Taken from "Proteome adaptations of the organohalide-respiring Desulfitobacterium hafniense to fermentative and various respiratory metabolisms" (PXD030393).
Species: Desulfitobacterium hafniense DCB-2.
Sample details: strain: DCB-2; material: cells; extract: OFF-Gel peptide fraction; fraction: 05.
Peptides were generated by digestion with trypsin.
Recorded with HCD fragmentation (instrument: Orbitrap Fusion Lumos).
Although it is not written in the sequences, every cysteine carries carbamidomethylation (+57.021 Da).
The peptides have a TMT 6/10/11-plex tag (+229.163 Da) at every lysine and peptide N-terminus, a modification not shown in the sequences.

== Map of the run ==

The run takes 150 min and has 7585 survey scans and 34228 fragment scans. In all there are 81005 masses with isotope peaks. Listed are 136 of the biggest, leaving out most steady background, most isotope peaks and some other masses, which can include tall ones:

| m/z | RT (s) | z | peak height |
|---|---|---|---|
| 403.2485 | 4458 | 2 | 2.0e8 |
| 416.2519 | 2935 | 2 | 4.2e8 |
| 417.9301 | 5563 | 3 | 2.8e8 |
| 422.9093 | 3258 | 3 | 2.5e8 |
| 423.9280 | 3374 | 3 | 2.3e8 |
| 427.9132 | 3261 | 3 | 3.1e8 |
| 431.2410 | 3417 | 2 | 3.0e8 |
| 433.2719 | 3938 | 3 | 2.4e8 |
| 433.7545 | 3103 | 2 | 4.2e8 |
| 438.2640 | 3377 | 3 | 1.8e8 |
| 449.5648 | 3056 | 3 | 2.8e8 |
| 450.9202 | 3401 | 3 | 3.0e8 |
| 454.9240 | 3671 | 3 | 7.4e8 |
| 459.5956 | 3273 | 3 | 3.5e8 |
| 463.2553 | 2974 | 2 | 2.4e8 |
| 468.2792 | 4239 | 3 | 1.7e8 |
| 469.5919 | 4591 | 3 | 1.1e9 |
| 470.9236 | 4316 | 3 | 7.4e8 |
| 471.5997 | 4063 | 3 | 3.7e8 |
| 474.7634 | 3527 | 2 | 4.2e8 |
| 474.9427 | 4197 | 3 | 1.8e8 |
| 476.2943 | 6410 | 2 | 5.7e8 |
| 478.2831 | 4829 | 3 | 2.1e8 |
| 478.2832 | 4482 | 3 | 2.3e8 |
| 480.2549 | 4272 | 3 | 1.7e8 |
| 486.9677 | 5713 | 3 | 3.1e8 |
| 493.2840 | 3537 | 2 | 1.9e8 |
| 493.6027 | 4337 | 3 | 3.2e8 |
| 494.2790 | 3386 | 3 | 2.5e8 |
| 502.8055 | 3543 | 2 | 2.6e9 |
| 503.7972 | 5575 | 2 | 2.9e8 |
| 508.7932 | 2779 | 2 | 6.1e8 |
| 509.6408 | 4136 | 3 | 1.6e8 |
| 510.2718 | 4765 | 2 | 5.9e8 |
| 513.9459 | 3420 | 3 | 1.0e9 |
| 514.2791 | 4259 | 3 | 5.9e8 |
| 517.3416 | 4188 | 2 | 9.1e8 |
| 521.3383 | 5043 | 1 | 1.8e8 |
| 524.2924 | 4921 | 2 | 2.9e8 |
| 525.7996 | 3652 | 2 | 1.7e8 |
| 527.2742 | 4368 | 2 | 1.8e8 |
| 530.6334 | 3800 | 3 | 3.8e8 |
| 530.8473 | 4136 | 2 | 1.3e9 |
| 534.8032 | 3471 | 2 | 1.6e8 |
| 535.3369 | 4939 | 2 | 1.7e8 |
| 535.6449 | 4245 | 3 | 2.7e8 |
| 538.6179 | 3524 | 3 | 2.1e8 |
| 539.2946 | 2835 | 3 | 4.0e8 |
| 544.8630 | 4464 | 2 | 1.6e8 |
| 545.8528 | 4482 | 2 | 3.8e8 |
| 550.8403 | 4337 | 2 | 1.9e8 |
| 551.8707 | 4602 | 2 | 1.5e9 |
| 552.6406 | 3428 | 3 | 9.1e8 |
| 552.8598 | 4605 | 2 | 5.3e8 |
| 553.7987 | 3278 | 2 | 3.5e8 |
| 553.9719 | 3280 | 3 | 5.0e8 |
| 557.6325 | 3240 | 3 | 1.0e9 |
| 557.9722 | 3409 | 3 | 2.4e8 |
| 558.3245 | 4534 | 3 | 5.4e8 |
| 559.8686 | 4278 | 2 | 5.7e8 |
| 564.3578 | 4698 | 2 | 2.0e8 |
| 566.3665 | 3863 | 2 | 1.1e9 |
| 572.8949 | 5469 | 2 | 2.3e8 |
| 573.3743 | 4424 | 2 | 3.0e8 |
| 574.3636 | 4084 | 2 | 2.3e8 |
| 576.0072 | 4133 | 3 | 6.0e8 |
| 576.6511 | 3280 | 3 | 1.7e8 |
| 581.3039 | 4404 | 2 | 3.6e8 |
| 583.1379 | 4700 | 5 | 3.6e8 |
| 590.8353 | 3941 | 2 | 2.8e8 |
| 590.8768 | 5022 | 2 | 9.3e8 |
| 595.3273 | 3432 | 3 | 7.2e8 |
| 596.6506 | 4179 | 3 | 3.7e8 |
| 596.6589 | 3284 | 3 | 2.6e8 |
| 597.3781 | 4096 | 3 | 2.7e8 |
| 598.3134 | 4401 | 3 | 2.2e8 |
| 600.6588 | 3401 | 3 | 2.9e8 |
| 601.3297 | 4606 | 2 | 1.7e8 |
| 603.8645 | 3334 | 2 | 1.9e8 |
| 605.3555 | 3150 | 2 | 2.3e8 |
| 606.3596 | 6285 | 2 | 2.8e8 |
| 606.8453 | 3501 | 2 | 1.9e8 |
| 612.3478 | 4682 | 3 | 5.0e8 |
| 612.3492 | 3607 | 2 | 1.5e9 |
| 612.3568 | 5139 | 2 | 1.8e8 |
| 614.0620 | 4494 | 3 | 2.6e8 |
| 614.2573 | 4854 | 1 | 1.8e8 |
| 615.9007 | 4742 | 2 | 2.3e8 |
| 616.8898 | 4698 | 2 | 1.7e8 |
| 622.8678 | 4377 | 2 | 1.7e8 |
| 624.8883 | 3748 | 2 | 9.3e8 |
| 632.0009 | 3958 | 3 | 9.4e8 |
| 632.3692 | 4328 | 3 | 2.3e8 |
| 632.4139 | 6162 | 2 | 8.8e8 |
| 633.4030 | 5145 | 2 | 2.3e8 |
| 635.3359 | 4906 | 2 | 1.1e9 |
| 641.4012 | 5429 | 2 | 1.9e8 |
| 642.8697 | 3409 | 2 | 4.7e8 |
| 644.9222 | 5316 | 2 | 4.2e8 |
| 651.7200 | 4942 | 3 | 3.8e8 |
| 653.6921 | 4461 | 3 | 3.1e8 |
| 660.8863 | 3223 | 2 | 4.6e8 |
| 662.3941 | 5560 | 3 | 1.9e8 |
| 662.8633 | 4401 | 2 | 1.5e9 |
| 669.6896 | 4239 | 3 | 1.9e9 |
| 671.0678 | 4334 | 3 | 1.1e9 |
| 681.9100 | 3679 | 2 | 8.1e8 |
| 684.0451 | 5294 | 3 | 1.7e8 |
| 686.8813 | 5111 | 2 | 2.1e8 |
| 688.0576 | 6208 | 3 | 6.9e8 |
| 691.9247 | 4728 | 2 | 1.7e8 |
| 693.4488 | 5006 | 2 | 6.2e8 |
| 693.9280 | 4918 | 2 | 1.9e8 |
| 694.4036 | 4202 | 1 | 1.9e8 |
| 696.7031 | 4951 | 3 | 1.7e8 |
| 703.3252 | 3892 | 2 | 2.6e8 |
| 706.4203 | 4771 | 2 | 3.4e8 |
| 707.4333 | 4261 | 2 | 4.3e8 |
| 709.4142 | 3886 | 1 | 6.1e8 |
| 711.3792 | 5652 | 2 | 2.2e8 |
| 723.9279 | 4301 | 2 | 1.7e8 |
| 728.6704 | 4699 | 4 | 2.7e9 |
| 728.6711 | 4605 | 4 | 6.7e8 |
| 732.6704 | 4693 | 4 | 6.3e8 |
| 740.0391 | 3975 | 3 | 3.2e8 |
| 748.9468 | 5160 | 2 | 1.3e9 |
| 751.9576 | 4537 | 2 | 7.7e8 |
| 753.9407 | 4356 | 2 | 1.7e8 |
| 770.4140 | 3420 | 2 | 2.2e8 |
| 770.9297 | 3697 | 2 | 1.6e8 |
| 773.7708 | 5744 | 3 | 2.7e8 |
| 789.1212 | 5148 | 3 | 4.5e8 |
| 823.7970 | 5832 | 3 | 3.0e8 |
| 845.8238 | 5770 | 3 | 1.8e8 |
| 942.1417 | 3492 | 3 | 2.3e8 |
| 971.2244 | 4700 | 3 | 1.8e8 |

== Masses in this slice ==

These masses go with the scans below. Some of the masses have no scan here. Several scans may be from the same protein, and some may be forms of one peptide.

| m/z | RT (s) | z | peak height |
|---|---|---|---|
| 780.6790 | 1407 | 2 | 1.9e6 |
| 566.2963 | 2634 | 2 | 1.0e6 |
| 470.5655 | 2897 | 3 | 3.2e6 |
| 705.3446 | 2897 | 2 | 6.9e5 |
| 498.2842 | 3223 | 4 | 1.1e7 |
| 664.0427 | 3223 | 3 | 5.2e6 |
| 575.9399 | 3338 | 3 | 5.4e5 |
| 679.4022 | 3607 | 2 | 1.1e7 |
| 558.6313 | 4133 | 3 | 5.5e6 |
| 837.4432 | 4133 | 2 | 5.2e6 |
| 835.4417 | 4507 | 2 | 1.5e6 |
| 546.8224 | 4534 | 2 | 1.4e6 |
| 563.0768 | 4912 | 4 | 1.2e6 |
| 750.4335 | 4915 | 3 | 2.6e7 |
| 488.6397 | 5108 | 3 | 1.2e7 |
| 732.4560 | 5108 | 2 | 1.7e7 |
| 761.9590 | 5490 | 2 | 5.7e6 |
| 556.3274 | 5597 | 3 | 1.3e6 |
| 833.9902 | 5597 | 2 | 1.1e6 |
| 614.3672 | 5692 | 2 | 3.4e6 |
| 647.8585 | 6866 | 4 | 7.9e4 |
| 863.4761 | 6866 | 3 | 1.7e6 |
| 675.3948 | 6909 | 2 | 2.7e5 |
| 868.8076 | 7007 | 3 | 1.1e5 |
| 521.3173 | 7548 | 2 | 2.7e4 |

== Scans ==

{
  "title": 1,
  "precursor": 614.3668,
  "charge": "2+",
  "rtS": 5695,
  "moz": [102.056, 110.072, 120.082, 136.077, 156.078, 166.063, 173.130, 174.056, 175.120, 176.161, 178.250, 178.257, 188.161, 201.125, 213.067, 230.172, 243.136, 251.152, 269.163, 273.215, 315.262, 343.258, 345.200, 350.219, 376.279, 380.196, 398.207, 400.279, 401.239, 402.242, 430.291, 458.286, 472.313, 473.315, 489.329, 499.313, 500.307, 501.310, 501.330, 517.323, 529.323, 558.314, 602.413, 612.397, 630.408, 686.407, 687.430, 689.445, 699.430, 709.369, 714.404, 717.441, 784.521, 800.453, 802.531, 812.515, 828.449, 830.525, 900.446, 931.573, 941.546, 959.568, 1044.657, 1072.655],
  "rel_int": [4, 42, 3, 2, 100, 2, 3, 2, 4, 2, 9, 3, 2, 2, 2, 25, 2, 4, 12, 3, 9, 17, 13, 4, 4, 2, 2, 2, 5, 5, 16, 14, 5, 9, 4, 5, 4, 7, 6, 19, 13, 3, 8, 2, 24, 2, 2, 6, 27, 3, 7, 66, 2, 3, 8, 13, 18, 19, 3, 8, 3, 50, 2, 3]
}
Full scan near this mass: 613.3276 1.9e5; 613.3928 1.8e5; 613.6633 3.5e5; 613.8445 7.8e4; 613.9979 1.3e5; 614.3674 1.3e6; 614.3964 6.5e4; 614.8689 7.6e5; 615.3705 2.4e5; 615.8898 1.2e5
Possible sequences: {"LSSLSIEIH": 0.99}
From: Large ribosomal subunit protein bL9 (rplI, B8G0I9)
Fragment assignments: 156.078 -> y1+, 717.441 -> b5+, 959.568 -> b7+, 110.072 -> H immonium, 699.430 -> b5-H2O+, 230.172 -> tag ion, 630.408 -> b4+, 830.525 -> b6+, 517.323 -> b3+, 343.258 -> b1+, 430.291 -> b2+, 812.515 -> b6-H2O+, 269.163 -> y2+, 315.262 -> a1+, 602.413 -> a4+, 931.573 -> a7+, 802.531 -> a6+, 689.445 -> a5+, 499.313 -> b3-H2O+, 489.329 -> a3+, 251.152 -> y2-H2O+, 102.056 -> E immonium, 1072.655 -> b8+, 173.130 -> internal SL-CO, 1044.657 -> a8+, 612.397 -> b4-H2O+, 398.207 -> y3+, 201.125 -> internal SL, 380.196 -> y3-H2O+, 243.136 -> internal IE

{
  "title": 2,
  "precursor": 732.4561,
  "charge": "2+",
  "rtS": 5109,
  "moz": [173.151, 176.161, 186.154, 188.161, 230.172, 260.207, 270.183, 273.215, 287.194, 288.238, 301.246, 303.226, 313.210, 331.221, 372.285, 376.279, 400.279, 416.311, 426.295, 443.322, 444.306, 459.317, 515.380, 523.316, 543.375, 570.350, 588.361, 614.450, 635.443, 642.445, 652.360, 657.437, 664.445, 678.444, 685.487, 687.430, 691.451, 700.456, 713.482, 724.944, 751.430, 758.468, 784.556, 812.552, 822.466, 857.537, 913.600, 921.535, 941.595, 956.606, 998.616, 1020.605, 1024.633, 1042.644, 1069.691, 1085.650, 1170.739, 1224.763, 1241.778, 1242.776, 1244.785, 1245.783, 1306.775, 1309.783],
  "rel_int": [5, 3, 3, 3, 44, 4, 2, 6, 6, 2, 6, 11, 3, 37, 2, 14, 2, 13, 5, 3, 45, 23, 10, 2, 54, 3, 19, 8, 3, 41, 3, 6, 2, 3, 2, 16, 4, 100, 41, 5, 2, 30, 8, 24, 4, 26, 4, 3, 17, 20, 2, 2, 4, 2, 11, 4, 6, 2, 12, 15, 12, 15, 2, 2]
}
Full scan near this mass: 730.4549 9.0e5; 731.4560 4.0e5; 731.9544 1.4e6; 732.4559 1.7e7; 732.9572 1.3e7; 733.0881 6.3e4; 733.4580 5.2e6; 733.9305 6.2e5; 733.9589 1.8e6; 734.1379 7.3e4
Possible sequences: {"TIVVAVEM[Oxidation]K": 0.99}
From: Small ribosomal subunit protein uS17 (rpsQ, B8G1X5)
Fragment assignments: 700.456 -> prec-CH4SO++, 543.375 -> b3+, 444.306 -> b2+, 230.172 -> tag ion, 713.482 -> b5+, 642.445 -> b4+, 331.221 -> b1+, 758.468 -> y5-CH4SO+, 857.537 -> y6-CH4SO+, 812.552 -> b6+, 459.317 -> y2-CH4SO+, 956.606 -> y7-CH4SO+, 588.361 -> y3-CH4SO+, 941.595 -> b7+, 687.430 -> y4-CH4SO+, 376.279 -> y1+, 416.311 -> a2+, 303.226 -> a1+, 1069.691 -> y8-CH4SO+, 515.380 -> a3+, 784.556 -> a6+, 614.450 -> a4+, 426.295 -> b2-H2O+, 913.600 -> a7+, 822.466 -> y5+, 1024.633 -> b8-CH4SO+, 921.535 -> y6+, 652.360 -> y3+, 1020.605 -> y7+, 751.430 -> y4+, 523.316 -> y2+, 270.183 -> internal VVA, 685.487 -> a5+

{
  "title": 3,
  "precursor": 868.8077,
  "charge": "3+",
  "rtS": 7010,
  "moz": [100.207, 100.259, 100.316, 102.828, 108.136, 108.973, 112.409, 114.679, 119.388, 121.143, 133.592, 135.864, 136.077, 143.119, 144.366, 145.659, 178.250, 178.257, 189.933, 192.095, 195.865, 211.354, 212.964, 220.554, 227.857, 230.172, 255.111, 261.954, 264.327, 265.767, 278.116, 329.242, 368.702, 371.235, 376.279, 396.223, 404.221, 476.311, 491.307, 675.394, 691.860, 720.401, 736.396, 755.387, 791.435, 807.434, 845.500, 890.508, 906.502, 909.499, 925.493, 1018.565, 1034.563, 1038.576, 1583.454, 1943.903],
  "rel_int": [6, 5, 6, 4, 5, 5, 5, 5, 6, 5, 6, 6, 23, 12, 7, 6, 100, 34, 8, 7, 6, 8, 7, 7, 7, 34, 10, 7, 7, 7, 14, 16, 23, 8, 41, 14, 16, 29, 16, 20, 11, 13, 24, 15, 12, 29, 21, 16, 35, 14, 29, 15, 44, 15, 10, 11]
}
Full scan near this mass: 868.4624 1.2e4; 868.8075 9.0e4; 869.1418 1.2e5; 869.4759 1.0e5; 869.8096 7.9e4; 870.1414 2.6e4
Possible sequences: {"VFPM[Oxidation]AVQYNASLIGLTM[Dioxidation]DK": 0.80, "VFP[Oxidation]MAVQYNASLIGLTM[Dioxidation]DK": 0.10}
The fragments leave the site open.
From: Dihydropteroate synthase DHPS (Dhaf_2792, B8FX97)
Fragment assignments, taking the likeliest candidate: 376.279 -> y1+, 230.172 -> tag ion, 476.311 -> b2+, 925.493 -> y6+, 136.077 -> Y immonium, 890.508 -> b6+, 329.242 -> b1+, 491.307 -> y2+, 1038.576 -> y7+, 755.387 -> y4+, 1018.565 -> b7+, 720.401 -> b4+, 791.435 -> b5+, 371.235 -> internal SLIG

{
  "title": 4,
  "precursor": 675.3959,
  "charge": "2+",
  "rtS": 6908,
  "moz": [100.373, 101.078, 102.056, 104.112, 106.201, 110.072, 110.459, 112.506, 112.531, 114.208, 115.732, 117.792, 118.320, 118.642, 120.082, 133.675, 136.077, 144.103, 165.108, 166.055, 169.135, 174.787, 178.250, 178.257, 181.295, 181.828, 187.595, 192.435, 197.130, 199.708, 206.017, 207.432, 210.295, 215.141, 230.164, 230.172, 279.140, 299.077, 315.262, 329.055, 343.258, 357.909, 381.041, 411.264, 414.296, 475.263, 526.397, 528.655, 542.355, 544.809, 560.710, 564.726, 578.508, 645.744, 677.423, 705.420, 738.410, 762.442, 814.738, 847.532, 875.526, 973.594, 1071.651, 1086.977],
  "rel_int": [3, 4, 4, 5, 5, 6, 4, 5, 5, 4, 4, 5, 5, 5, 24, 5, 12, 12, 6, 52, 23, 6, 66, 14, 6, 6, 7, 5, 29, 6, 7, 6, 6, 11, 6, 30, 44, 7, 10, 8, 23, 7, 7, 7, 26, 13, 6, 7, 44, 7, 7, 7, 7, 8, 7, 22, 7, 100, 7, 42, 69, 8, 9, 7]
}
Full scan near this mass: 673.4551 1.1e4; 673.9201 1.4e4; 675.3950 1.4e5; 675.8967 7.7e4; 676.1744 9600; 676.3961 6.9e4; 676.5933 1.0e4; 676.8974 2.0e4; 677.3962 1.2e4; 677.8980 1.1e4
Possible sequences: {"LAQYGLPVLM[Oxidation]": 0.99}
From: Methionine synthase (Dhaf_2318, B8FTB5)
Fragment assignments: 762.442 -> b5+, 875.526 -> b6+, 166.055 -> y1+, 279.140 -> y2+, 542.355 -> b3+, 847.532 -> a6+, 230.172 -> tag ion, 197.130 -> internal PV, 414.296 -> b2+, 169.135 -> internal PV-CO, 343.258 -> b1+, 705.420 -> b4+, 475.263 -> y4+, 136.077 -> Y immonium, 215.141 -> y2-CH4SO+, 315.262 -> a1+, 1071.651 -> b8+, 677.423 -> a4+, 411.264 -> y4-CH4SO+, 102.056 -> y1-CH4SO+

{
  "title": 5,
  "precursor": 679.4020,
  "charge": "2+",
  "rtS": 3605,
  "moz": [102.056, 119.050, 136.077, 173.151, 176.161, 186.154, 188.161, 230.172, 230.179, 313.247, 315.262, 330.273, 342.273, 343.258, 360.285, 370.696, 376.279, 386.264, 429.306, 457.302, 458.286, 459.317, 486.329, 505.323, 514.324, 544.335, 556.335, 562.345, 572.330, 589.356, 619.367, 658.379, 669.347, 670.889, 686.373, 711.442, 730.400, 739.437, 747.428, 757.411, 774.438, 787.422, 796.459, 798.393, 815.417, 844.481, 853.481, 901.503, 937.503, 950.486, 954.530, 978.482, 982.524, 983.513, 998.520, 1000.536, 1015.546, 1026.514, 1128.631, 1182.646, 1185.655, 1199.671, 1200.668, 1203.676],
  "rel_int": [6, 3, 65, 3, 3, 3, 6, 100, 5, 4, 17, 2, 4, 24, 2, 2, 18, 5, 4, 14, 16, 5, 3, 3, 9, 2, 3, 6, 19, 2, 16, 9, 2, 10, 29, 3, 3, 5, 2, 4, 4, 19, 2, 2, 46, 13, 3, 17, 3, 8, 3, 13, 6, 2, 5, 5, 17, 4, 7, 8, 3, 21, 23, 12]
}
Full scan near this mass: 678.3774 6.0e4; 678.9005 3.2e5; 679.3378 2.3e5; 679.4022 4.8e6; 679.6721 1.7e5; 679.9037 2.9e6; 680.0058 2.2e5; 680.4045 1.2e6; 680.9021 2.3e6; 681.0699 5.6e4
Possible sequences: {"LNGPQGGEK": 0.99}
From: Cysteine desulfurase IscS (iscS, B8FQR1)
Fragment assignments: 230.172 -> tag ion, 343.258 -> b1+, 376.279 -> y1+, 315.262 -> a1+, 901.503 -> y7+, 1015.546 -> y8+, 619.367 -> y4+, 457.302 -> b2+, 844.481 -> y6+, 670.889 -> prec-NH3++, 514.324 -> b3+, 562.345 -> y3+, 982.524 -> b8+, 102.056 -> E immonium, 739.437 -> b5+, 998.520 -> y8-NH3+, 429.306 -> a2+, 711.442 -> a5+, 730.400 -> y5-NH3+, 505.323 -> y2+, 853.481 -> b7+, 954.530 -> a8+, 486.329 -> a3+, 796.459 -> b6+, 544.335 -> y3-H2O+, 747.428 -> y5+

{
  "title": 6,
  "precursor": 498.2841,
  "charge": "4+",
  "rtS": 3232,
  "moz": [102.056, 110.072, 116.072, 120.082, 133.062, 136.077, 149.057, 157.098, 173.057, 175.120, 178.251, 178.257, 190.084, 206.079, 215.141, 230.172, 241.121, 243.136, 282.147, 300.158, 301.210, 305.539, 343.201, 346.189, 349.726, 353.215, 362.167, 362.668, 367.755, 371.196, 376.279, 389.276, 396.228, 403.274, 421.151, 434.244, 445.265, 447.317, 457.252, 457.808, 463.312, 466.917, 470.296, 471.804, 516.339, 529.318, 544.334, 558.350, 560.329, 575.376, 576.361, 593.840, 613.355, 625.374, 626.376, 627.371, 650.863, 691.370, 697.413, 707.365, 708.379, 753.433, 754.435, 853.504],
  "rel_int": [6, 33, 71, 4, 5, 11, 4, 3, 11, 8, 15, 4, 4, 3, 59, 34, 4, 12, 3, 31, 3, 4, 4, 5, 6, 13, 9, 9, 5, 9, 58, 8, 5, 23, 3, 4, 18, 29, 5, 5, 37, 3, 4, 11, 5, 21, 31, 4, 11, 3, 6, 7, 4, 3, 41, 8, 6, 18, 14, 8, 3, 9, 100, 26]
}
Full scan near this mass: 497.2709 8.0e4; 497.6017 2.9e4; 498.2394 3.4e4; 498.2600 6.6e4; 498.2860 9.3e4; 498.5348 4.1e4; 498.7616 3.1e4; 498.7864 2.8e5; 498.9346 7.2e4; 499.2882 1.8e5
Possible sequences: {"FKAHDENNEAK": 0.99}
From: Small ribosomal subunit protein uS17 (rpsQ, B8G1X5)
Fragment assignments: 376.279 -> y1+, 230.172 -> tag ion, 110.072 -> H immonium, 447.317 -> y2+, 403.274 -> b3++, 529.318 -> b5++, 353.215 -> b5+++, 471.804 -> b4++, 593.840 -> b6++, 102.056 -> E immonium, 576.361 -> y3+, 650.863 -> b7++, 396.228 -> b6+++, 367.755 -> b2++, 558.350 -> y3-H2O+, 120.082 -> F immonium, 434.244 -> b7+++

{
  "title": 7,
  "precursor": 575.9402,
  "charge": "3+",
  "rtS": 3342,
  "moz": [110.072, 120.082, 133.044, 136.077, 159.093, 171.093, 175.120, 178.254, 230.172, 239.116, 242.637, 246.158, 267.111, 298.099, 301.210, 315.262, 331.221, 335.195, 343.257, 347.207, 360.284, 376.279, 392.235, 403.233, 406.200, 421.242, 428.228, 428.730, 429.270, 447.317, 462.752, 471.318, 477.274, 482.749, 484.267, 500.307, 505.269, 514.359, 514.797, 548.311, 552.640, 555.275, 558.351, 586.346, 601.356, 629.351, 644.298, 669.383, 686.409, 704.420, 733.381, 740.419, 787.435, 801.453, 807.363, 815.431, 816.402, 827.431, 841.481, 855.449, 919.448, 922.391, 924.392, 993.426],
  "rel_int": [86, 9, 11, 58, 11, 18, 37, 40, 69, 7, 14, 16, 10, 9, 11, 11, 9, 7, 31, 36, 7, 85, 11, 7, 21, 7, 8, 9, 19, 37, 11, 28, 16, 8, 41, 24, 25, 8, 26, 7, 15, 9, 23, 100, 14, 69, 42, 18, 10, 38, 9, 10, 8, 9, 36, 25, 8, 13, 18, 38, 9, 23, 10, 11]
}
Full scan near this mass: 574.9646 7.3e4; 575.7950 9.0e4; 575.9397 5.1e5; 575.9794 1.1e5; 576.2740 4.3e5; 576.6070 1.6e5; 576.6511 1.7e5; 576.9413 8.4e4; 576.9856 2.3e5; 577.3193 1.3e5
Possible sequences: {"LQDM[Oxidation]ADYCHTAR": 0.99}
From: DNA helicase RecQ (Dhaf_2928, B8FYM8)
Fragment assignments: 586.346 -> b3+, 110.072 -> H immonium, 230.172 -> tag ion, 136.077 -> Y immonium, 644.298 -> y5+, 484.267 -> y4+, 855.449 -> b6-CH4SO+, 175.120 -> y1+, 347.207 -> y3+, 807.363 -> y6+, 343.257 -> b1+, 471.318 -> b2+, 558.351 -> a3+, 922.391 -> y7+, 669.383 -> b4-CH4SO+, 246.158 -> y2+, 242.637 -> y4++, 993.426 -> y8+, 133.044 -> C(cam) immonium, 315.262 -> a1+, 740.419 -> b5-CH4SO+, 733.381 -> b4+, 298.099 -> internal CH, 919.448 -> b6+, 239.116 -> internal HT

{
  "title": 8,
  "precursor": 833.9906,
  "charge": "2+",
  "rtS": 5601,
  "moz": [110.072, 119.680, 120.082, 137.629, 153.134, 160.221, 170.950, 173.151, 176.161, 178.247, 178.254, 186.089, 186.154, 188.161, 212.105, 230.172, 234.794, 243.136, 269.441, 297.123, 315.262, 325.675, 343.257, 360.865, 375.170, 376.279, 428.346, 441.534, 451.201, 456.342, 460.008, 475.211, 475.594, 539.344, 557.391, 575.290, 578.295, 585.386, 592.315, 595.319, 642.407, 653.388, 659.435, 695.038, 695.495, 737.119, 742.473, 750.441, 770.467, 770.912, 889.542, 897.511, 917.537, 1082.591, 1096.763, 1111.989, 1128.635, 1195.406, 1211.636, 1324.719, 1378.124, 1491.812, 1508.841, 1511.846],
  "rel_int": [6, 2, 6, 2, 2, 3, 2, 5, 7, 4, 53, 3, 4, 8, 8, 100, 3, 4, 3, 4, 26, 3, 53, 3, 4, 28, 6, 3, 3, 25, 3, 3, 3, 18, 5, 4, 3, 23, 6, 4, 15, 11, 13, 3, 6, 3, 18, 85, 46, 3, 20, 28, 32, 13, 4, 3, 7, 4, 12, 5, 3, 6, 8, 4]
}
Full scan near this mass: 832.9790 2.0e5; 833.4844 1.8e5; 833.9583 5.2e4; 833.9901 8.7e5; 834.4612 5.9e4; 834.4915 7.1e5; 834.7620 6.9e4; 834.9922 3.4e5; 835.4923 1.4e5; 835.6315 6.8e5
Possible sequences: {"LIEGQFPNYK": 0.99}
From: Beta sliding clamp (Dhaf_0002, B8FXW7)
Fragment assignments: 230.172 -> tag ion, 750.441 -> y4+, 343.257 -> b1+, 770.467 -> b5+, 917.537 -> b6+, 897.511 -> y5+, 376.279 -> y1+, 315.262 -> a1+, 456.342 -> b2+, 585.386 -> b3+, 889.542 -> a6+, 539.344 -> y2+, 742.473 -> a5+, 642.407 -> b4+, 1082.591 -> y7+, 1211.636 -> y8+, 653.388 -> y3+, 212.105 -> internal PN, 1128.635 -> b8+, 120.082 -> F immonium, 428.346 -> a2+, 557.391 -> a3+, 1324.719 -> y9+, 375.170 -> internal PNY, 243.136 -> internal IE, 186.089 -> internal GQ

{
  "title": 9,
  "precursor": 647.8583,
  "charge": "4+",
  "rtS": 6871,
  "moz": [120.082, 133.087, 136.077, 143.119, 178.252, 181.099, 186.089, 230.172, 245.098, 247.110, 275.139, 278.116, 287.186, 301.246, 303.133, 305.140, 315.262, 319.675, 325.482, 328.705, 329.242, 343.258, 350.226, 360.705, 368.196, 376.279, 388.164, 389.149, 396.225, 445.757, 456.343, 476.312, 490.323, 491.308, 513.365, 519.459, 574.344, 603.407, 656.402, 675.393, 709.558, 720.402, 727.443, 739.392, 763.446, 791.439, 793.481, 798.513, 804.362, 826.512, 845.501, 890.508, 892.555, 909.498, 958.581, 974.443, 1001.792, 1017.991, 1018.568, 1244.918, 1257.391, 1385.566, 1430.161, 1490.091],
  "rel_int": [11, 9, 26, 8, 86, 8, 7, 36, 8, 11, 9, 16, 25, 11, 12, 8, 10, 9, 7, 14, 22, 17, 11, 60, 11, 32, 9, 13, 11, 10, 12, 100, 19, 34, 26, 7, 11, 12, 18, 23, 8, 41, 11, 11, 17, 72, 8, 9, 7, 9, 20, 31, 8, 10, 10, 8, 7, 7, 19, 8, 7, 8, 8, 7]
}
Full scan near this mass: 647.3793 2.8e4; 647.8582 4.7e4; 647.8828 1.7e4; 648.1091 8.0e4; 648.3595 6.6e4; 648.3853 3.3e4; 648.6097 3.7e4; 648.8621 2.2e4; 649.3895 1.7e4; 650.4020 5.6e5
Possible sequences: {"VFPM[Oxidation]AVQYNASLIGLTM[Oxidation]DK": 0.99}
From: Dihydropteroate synthase DHPS (Dhaf_2792, B8FX97)
Fragment assignments: 476.312 -> b2+, 791.439 -> b5+, 720.402 -> b4+, 230.172 -> tag ion, 491.308 -> y2+, 376.279 -> y1+, 890.508 -> b6+, 136.077 -> Y immonium, 675.393 -> y4-CH4SO+, 329.242 -> b1+, 845.501 -> y6-CH4SO+, 1018.568 -> b7+, 656.402 -> b4-CH4SO+, 763.446 -> a5+, 574.344 -> y3-CH4SO+, 727.443 -> b5-CH4SO+, 739.392 -> y4+, 301.246 -> a1+, 120.082 -> F immonium, 909.498 -> y6+, 958.581 -> y7-CH4SO+, 826.512 -> b6-CH4SO+, 319.675 -> y3++

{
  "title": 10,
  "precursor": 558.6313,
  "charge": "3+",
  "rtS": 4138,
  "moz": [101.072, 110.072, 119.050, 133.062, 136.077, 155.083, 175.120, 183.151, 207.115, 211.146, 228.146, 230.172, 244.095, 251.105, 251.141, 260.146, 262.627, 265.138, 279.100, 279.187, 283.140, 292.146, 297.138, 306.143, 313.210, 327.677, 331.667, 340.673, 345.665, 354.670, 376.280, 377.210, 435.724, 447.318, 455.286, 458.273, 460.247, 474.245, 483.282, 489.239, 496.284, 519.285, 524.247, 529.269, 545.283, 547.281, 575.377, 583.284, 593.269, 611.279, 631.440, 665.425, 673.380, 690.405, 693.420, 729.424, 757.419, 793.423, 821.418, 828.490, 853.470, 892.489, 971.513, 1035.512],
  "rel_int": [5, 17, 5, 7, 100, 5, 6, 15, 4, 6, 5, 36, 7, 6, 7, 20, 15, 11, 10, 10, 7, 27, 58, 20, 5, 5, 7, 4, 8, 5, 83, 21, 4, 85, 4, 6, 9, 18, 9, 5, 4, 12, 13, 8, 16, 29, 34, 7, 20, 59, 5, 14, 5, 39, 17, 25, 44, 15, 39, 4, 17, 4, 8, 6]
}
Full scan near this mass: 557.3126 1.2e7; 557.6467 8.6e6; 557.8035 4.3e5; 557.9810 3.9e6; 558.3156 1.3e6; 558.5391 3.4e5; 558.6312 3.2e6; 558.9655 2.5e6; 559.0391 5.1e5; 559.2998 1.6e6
Possible sequences: {"M[Oxidation]M[Oxidation]SPLYDQAK": 0.99}
From: Cysteine desulfurase IscS (iscS, B8FQR1)
Fragment assignments: 136.077 -> Y immonium, 447.318 -> y2+, 376.280 -> y1+, 611.279 -> b3+, 757.419 -> b5-CH4SO+, 821.418 -> b5+, 690.405 -> y4+, 230.172 -> tag ion, 575.377 -> y3+, 547.281 -> b3-CH4SO+, 377.210 -> b1+, 593.269 -> b3-H2O+, 853.470 -> y5+, 183.151 -> internal PL-CO, 793.423 -> a5+, 524.247 -> b2+, 279.100 -> internal YD, 460.247 -> b2-CH4SO+, 583.284 -> a3+, 244.095 -> internal DQ, 211.146 -> internal PL, 251.105 -> internal YD-CO, 1035.512 -> b7-CH4SO+, 673.380 -> y4-NH3+, 489.239 -> internal PLYD, 101.072 -> Q immonium

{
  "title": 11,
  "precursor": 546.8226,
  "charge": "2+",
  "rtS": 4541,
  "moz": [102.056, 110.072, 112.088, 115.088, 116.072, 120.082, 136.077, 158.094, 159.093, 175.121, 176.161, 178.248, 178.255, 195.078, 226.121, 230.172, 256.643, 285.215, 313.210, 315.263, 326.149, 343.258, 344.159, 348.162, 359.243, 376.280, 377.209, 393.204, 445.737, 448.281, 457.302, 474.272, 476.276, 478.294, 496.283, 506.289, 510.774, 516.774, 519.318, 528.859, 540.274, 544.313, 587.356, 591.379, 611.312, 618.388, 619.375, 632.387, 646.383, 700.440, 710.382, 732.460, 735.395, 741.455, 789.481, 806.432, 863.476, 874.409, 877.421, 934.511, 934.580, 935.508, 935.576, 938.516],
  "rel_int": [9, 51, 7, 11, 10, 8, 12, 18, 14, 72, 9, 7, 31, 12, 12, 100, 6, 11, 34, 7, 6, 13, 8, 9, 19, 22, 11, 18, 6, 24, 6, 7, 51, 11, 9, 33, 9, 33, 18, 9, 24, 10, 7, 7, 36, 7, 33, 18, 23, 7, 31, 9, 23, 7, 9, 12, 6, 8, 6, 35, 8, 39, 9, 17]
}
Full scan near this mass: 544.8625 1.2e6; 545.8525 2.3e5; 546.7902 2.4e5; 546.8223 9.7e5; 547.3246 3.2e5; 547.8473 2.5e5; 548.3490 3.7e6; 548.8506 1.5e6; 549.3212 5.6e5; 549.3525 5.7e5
Possible sequences: {"M[Dioxidation]IIIGER": 0.90}
From: Dihydropteroate synthase DHPS (Dhaf_2792, B8FX97)
Fragment assignments: 230.172 -> tag ion, 175.121 -> y1+, 619.375 -> b3+, 506.289 -> b2+, 393.204 -> b1+, 158.094 -> y1-NH3+, 478.294 -> a2+, 789.481 -> b5+, 102.056 -> E immonium, 732.460 -> b4+, 344.159 -> y3-NH3+, 591.379 -> a3+, 700.440 -> y6+, 112.088 -> R-NH3 immonium, 474.272 -> y4+, 587.356 -> y5+

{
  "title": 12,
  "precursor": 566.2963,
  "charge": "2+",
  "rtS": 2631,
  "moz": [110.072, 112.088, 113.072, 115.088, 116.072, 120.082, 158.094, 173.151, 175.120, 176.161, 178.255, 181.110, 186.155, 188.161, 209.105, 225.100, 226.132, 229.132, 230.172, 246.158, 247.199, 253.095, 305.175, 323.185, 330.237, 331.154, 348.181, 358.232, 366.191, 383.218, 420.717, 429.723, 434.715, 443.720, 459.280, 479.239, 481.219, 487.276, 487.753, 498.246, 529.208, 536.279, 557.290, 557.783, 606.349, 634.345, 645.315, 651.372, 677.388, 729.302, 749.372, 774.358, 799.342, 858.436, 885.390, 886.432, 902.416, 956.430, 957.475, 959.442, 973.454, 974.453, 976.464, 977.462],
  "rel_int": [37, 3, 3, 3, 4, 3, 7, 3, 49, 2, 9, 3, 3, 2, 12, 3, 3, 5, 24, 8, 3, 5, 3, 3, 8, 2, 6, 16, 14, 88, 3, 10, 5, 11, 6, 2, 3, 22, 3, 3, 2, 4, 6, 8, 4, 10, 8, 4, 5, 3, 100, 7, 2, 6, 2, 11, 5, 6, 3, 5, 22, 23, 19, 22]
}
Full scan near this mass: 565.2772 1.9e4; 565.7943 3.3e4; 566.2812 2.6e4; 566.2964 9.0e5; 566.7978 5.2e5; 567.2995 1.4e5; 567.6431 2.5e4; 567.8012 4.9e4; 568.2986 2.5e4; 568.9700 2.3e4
Possible sequences: {"QEFDHAR": 0.99}
From: PDZ domain-containing protein (Dhaf_3382, B8G2Q0)
Fragment assignments: 749.372 -> b4+, 383.218 -> y3+, 175.120 -> y1+, 110.072 -> H immonium, 230.172 -> tag ion, 487.276 -> b2+, 358.232 -> b1+, 366.191 -> y3-NH3+, 209.105 -> internal HA, 886.432 -> b5+, 443.720 -> b5++, 634.345 -> b3+, 330.237 -> a1+, 557.783 -> prec-NH3++, 246.158 -> y2+, 645.315 -> y5+, 774.358 -> y6+, 158.094 -> y1-NH3+, 459.280 -> a2+, 858.436 -> a5+, 557.290 -> prec-H2O++, 253.095 -> internal DH, 229.132 -> y2-NH3+, 434.715 -> b5-H2O++, 606.349 -> a3+, 481.219 -> y4-NH3+, 225.100 -> internal DH-CO, 181.110 -> internal HA-CO, 120.082 -> F immonium, 112.088 -> R-NH3 immonium, 498.246 -> y4+, 957.475 -> b6+, 479.239 -> b6++, 529.208 -> internal EFDH

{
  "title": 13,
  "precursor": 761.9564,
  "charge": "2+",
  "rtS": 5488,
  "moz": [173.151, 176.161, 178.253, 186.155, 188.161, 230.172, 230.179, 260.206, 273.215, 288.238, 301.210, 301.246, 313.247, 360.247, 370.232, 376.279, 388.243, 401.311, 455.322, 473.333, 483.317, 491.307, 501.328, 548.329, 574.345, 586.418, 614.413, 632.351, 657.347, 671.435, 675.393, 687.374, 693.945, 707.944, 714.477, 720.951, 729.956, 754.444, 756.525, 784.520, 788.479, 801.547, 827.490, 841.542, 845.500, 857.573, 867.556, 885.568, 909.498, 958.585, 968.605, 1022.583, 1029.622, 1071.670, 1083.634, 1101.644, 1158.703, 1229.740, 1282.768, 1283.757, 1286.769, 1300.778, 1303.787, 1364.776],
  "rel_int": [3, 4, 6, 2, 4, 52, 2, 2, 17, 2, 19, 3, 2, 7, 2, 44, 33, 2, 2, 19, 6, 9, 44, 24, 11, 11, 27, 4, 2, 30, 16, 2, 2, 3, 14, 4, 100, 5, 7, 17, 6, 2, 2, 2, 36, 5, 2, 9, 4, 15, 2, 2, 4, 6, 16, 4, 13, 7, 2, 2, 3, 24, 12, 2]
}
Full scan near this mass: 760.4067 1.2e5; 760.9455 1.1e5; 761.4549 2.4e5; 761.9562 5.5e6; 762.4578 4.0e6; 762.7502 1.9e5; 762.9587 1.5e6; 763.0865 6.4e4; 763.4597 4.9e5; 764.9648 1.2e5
Relative to scan 9, this peptide measures about 1065.51 Da lighter. Recurring here: that scan's y1+, y2+ and y6+.
Possible sequences: {"ASLIGLTM[Oxidation]DK": 0.99}
From: Dihydropteroate synthase DHPS (Dhaf_2792, B8FX97)
Fragment assignments: 729.956 -> prec-CH4SO++, 230.172 -> tag ion, 501.328 -> b3+, 376.279 -> y1+, 845.500 -> y6-CH4SO+, 388.243 -> b2+, 671.435 -> b5+, 614.413 -> b4+, 473.333 -> a3+, 301.210 -> b1+, 273.215 -> a1+, 784.520 -> b6+, 675.393 -> y4-CH4SO+, 1083.634 -> b9-CH4SO+, 958.585 -> y7-CH4SO+, 1158.703 -> y9-CH4SO+, 574.345 -> y3-CH4SO+, 586.418 -> a4+, 885.568 -> b7+, 491.307 -> y2+, 756.525 -> a6+, 360.247 -> a2+, 1071.670 -> y8-CH4SO+, 483.317 -> b3-H2O+, 788.479 -> y5-CH4SO+, 857.573 -> a7+, 909.498 -> y6+, 968.605 -> b8-CH4SO+, 370.232 -> b2-H2O+, 867.556 -> b7-H2O+, 1022.583 -> y7+

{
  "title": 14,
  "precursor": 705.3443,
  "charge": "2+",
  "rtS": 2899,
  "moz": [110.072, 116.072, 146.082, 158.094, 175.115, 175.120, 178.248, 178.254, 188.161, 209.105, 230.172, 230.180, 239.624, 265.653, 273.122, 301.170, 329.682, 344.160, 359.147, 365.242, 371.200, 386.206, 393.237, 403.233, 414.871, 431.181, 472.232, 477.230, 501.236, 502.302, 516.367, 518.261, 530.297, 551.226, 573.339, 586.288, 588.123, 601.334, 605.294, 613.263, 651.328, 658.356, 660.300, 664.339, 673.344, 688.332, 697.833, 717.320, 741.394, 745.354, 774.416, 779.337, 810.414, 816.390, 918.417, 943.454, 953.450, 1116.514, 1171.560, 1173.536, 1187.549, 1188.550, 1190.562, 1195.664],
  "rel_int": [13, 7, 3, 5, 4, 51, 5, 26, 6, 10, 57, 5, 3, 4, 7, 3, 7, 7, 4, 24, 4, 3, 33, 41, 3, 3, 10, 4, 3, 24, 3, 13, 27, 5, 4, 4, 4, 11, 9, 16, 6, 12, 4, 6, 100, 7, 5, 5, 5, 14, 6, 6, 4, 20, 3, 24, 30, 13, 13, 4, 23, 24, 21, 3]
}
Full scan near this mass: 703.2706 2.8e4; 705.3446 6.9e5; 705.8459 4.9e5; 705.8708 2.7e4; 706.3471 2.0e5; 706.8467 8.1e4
Possible sequences: {"YHAGM[Oxidation]SDLDR": 0.99}
From: DNA helicase RecQ (Dhaf_2928, B8FYM8)
Fragment assignments: 673.344 -> prec-CH4SO++, 230.172 -> tag ion, 175.120 -> y1+, 403.233 -> y3+, 393.237 -> b1+, 953.450 -> y9-CH4SO+, 530.297 -> b2+, 943.454 -> b7-CH4SO+, 365.242 -> a1+, 502.302 -> a2+, 816.390 -> y8-CH4SO+, 745.354 -> y7-CH4SO+, 110.072 -> H immonium, 518.261 -> y4+, 1171.560 -> b9-CH4SO+, 658.356 -> b4+, 601.334 -> b3+, 605.294 -> y5+, 688.332 -> y6-CH4SO+, 273.122 -> y2-NH3+, 741.394 -> b5-CH4SO+, 158.094 -> y1-NH3+, 573.339 -> a3+, 386.206 -> y3-NH3+, 501.236 -> y4-NH3+, 431.181 -> internal SDLD

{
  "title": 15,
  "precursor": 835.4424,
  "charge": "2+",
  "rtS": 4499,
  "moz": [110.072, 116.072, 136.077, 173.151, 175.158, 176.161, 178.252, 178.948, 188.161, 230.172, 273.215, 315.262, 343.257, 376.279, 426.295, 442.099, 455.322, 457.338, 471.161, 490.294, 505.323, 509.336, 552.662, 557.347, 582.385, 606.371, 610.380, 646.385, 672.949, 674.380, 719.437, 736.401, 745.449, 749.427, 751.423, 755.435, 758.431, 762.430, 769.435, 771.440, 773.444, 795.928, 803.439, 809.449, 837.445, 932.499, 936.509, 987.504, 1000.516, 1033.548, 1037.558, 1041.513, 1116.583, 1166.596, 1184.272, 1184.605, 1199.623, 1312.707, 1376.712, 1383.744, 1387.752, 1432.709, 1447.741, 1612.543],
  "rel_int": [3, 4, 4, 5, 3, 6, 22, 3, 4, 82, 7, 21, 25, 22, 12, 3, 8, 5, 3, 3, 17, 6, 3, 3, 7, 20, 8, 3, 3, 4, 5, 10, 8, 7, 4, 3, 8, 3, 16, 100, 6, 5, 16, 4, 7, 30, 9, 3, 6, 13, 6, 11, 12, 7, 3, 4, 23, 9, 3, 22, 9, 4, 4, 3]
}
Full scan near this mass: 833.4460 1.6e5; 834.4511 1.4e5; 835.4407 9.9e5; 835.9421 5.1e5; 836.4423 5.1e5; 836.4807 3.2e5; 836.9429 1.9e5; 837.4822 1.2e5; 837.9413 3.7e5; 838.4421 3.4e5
Possible sequences: {"LM[Oxidation]M[Oxidation]TYYTEK": 0.99}
From: Cysteine desulfurase IscS (iscS, B8FQR1)
Fragment assignments: 230.172 -> tag ion, 932.499 -> y5+, 343.257 -> b1+, 376.279 -> y1+, 315.262 -> a1+, 606.371 -> y3+, 505.323 -> y2+, 769.435 -> y4+, 803.439 -> prec-CH4SO++, 1033.548 -> y6+, 1116.583 -> y7-CH4SO+, 426.295 -> b2-CH4SO+, 837.445 -> b5-CH4SO+, 1000.516 -> b6-CH4SO+, 751.423 -> y4-H2O+, 674.380 -> b4-CH4SO+, 136.077 -> Y immonium, 490.294 -> b2+

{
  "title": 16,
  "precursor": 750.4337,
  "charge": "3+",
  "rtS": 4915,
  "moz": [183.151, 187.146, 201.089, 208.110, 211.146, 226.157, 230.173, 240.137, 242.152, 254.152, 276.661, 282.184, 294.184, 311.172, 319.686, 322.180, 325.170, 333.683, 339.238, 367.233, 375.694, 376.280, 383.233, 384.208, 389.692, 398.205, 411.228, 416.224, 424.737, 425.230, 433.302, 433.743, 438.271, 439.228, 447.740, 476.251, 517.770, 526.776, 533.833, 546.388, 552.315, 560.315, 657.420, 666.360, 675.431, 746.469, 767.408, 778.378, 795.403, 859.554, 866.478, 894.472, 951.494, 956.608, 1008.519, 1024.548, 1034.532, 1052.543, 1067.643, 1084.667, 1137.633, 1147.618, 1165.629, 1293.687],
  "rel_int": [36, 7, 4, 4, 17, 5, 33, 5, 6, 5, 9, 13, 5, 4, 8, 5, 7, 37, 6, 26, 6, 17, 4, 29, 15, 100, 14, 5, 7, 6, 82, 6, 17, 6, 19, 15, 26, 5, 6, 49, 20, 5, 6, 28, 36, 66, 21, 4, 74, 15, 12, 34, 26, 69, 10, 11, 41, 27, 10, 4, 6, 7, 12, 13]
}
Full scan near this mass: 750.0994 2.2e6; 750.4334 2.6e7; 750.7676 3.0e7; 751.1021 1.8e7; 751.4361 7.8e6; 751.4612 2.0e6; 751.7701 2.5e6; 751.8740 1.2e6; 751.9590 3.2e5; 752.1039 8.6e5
Possible sequences: {"HANNEVGTIQPIAEIGK": 0.99}
From: Cysteine desulfurase IscS (iscS, B8FQR1)
Fragment assignments: 398.205 -> b5++, 433.302 -> y2+, 795.403 -> b5+, 956.608 -> y7+, 746.469 -> y5+, 546.388 -> y3+, 1034.532 -> b8-H2O+, 333.683 -> b4++, 675.431 -> y4+, 183.151 -> internal PI-CO, 894.472 -> b6+, 230.173 -> tag ion, 666.360 -> b4+, 1052.543 -> b8+, 517.770 -> b8-H2O++, 951.494 -> b7+, 367.233 -> b1+, 767.408 -> a5+, 552.315 -> b3+, 447.740 -> b6++, 438.271 -> b2+, 211.146 -> internal PI, 376.280 -> y1+, 476.251 -> b7++, 389.692 -> b5-NH3++, 859.554 -> y6+, 411.228 -> internal PIAE, 1293.687 -> b10+, 282.184 -> internal PIA, 1165.629 -> b9+, 866.478 -> a6+, 1024.548 -> a8+, 1067.643 -> y8-NH3+, 276.661 -> b3++, 1147.618 -> b9-H2O+, 325.170 -> b4-NH3++, 657.420 -> y4-H2O+, 533.833 -> y8-H2O++, 339.238 -> a1+, 1137.633 -> a9+, 242.152 -> internal IQ, 439.228 -> b6-NH3++, 526.776 -> b8++, 778.378 -> b5-NH3+, 201.089 -> internal AE, 1084.667 -> y8+

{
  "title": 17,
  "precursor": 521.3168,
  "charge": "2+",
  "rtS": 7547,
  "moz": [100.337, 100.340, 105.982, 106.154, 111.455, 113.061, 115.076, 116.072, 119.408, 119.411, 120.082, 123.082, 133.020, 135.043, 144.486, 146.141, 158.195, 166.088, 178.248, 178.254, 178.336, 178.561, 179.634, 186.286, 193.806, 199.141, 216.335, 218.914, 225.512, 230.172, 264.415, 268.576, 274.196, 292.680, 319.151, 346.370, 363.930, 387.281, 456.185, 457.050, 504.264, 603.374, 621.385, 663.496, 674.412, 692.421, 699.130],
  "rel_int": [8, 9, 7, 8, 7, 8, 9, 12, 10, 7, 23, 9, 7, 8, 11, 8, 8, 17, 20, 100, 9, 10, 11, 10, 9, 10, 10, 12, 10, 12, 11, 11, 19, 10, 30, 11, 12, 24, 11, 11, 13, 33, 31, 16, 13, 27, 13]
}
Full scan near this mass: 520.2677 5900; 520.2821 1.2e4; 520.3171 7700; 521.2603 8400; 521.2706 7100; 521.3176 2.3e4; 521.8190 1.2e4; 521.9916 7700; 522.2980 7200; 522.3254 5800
Possible sequences: unidentified

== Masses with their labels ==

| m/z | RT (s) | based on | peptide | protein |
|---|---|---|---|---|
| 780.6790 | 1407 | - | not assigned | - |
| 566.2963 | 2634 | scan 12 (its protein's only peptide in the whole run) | QEFDHAR | PDZ domain-containing protein (B8G2Q0) (rests on one peptide) |
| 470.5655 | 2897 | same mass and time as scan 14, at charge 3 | YHAGM[Oxidation]SDLDR | DNA helicase RecQ (B8FYM8) |
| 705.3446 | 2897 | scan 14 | YHAGM[Oxidation]SDLDR | DNA helicase RecQ (B8FYM8) |
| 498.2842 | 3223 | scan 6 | FKAHDENNEAK | rpsQ |
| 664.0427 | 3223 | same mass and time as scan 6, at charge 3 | FKAHDENNEAK | rpsQ |
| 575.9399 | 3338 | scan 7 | LQDM[Oxidation]ADYCHTAR | DNA helicase RecQ (B8FYM8) |
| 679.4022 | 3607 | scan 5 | LNGPQGGEK | iscS |
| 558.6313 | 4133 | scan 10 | M[Oxidation]M[Oxidation]SPLYDQAK | iscS |
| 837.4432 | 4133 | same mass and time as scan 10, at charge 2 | M[Oxidation]M[Oxidation]SPLYDQAK | iscS |
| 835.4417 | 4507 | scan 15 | LM[Oxidation]M[Oxidation]TYYTEK | iscS |
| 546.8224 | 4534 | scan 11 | M[Dioxidation]IIIGER | Dihydropteroate synthase DHPS (B8FX97) |
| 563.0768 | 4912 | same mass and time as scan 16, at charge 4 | HANNEVGTIQPIAEIGK | iscS |
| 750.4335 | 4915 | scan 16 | HANNEVGTIQPIAEIGK | iscS |
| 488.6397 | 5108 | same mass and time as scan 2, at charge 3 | TIVVAVEM[Oxidation]K | rpsQ |
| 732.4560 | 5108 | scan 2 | TIVVAVEM[Oxidation]K | rpsQ |
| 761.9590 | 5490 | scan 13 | ASLIGLTM[Oxidation]DK | Dihydropteroate synthase DHPS (B8FX97) |
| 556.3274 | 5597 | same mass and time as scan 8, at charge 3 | LIEGQFPNYK | Beta sliding clamp (B8FXW7) |
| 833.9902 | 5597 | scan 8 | LIEGQFPNYK | Beta sliding clamp (B8FXW7) |
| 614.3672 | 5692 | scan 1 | LSSLSIEIH | rplI |
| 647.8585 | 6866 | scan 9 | VFPM[Oxidation]AVQYNASLIGLTM[Oxidation]DK | Dihydropteroate synthase DHPS (B8FX97) |
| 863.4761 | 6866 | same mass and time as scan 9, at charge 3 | VFPM[Oxidation]AVQYNASLIGLTM[Oxidation]DK | Dihydropteroate synthase DHPS (B8FX97) |
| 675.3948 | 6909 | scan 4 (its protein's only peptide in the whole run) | LAQYGLPVLM[Oxidation] | Methionine synthase (B8FTB5) (rests on one peptide) |
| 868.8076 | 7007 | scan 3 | VFPM[Oxidation]AVQYNASLIGLTM[Dioxidation]DK (site uncertain) | Dihydropteroate synthase DHPS (B8FX97) |
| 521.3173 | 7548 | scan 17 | not assigned | - |

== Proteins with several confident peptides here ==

- Scans 2 and 6: 2 peptides of Small ribosomal subunit protein uS17 (rpsQ, B8G1X5). These scans cover residues 21-29 and 45-55 of its 86 residues.
- Scans 3, 9, 11 and 13: 3 peptides of Dihydropteroate synthase DHPS (Dhaf_2792, B8FX97). These scans cover residues 1-7 and 110-128 of its 264 residues.
- Scans 5, 10, 15 and 16: 4 peptides of Cysteine desulfurase IscS (iscS, B8FQR1). These scans cover residues 21-29, 148-164, 284-292 and 381-390 of its 400 residues.
- Scans 7 and 14: 2 peptides of DNA helicase RecQ (Dhaf_2928, B8FYM8). These scans cover residues 259-268 and 362-373 of its 728 residues.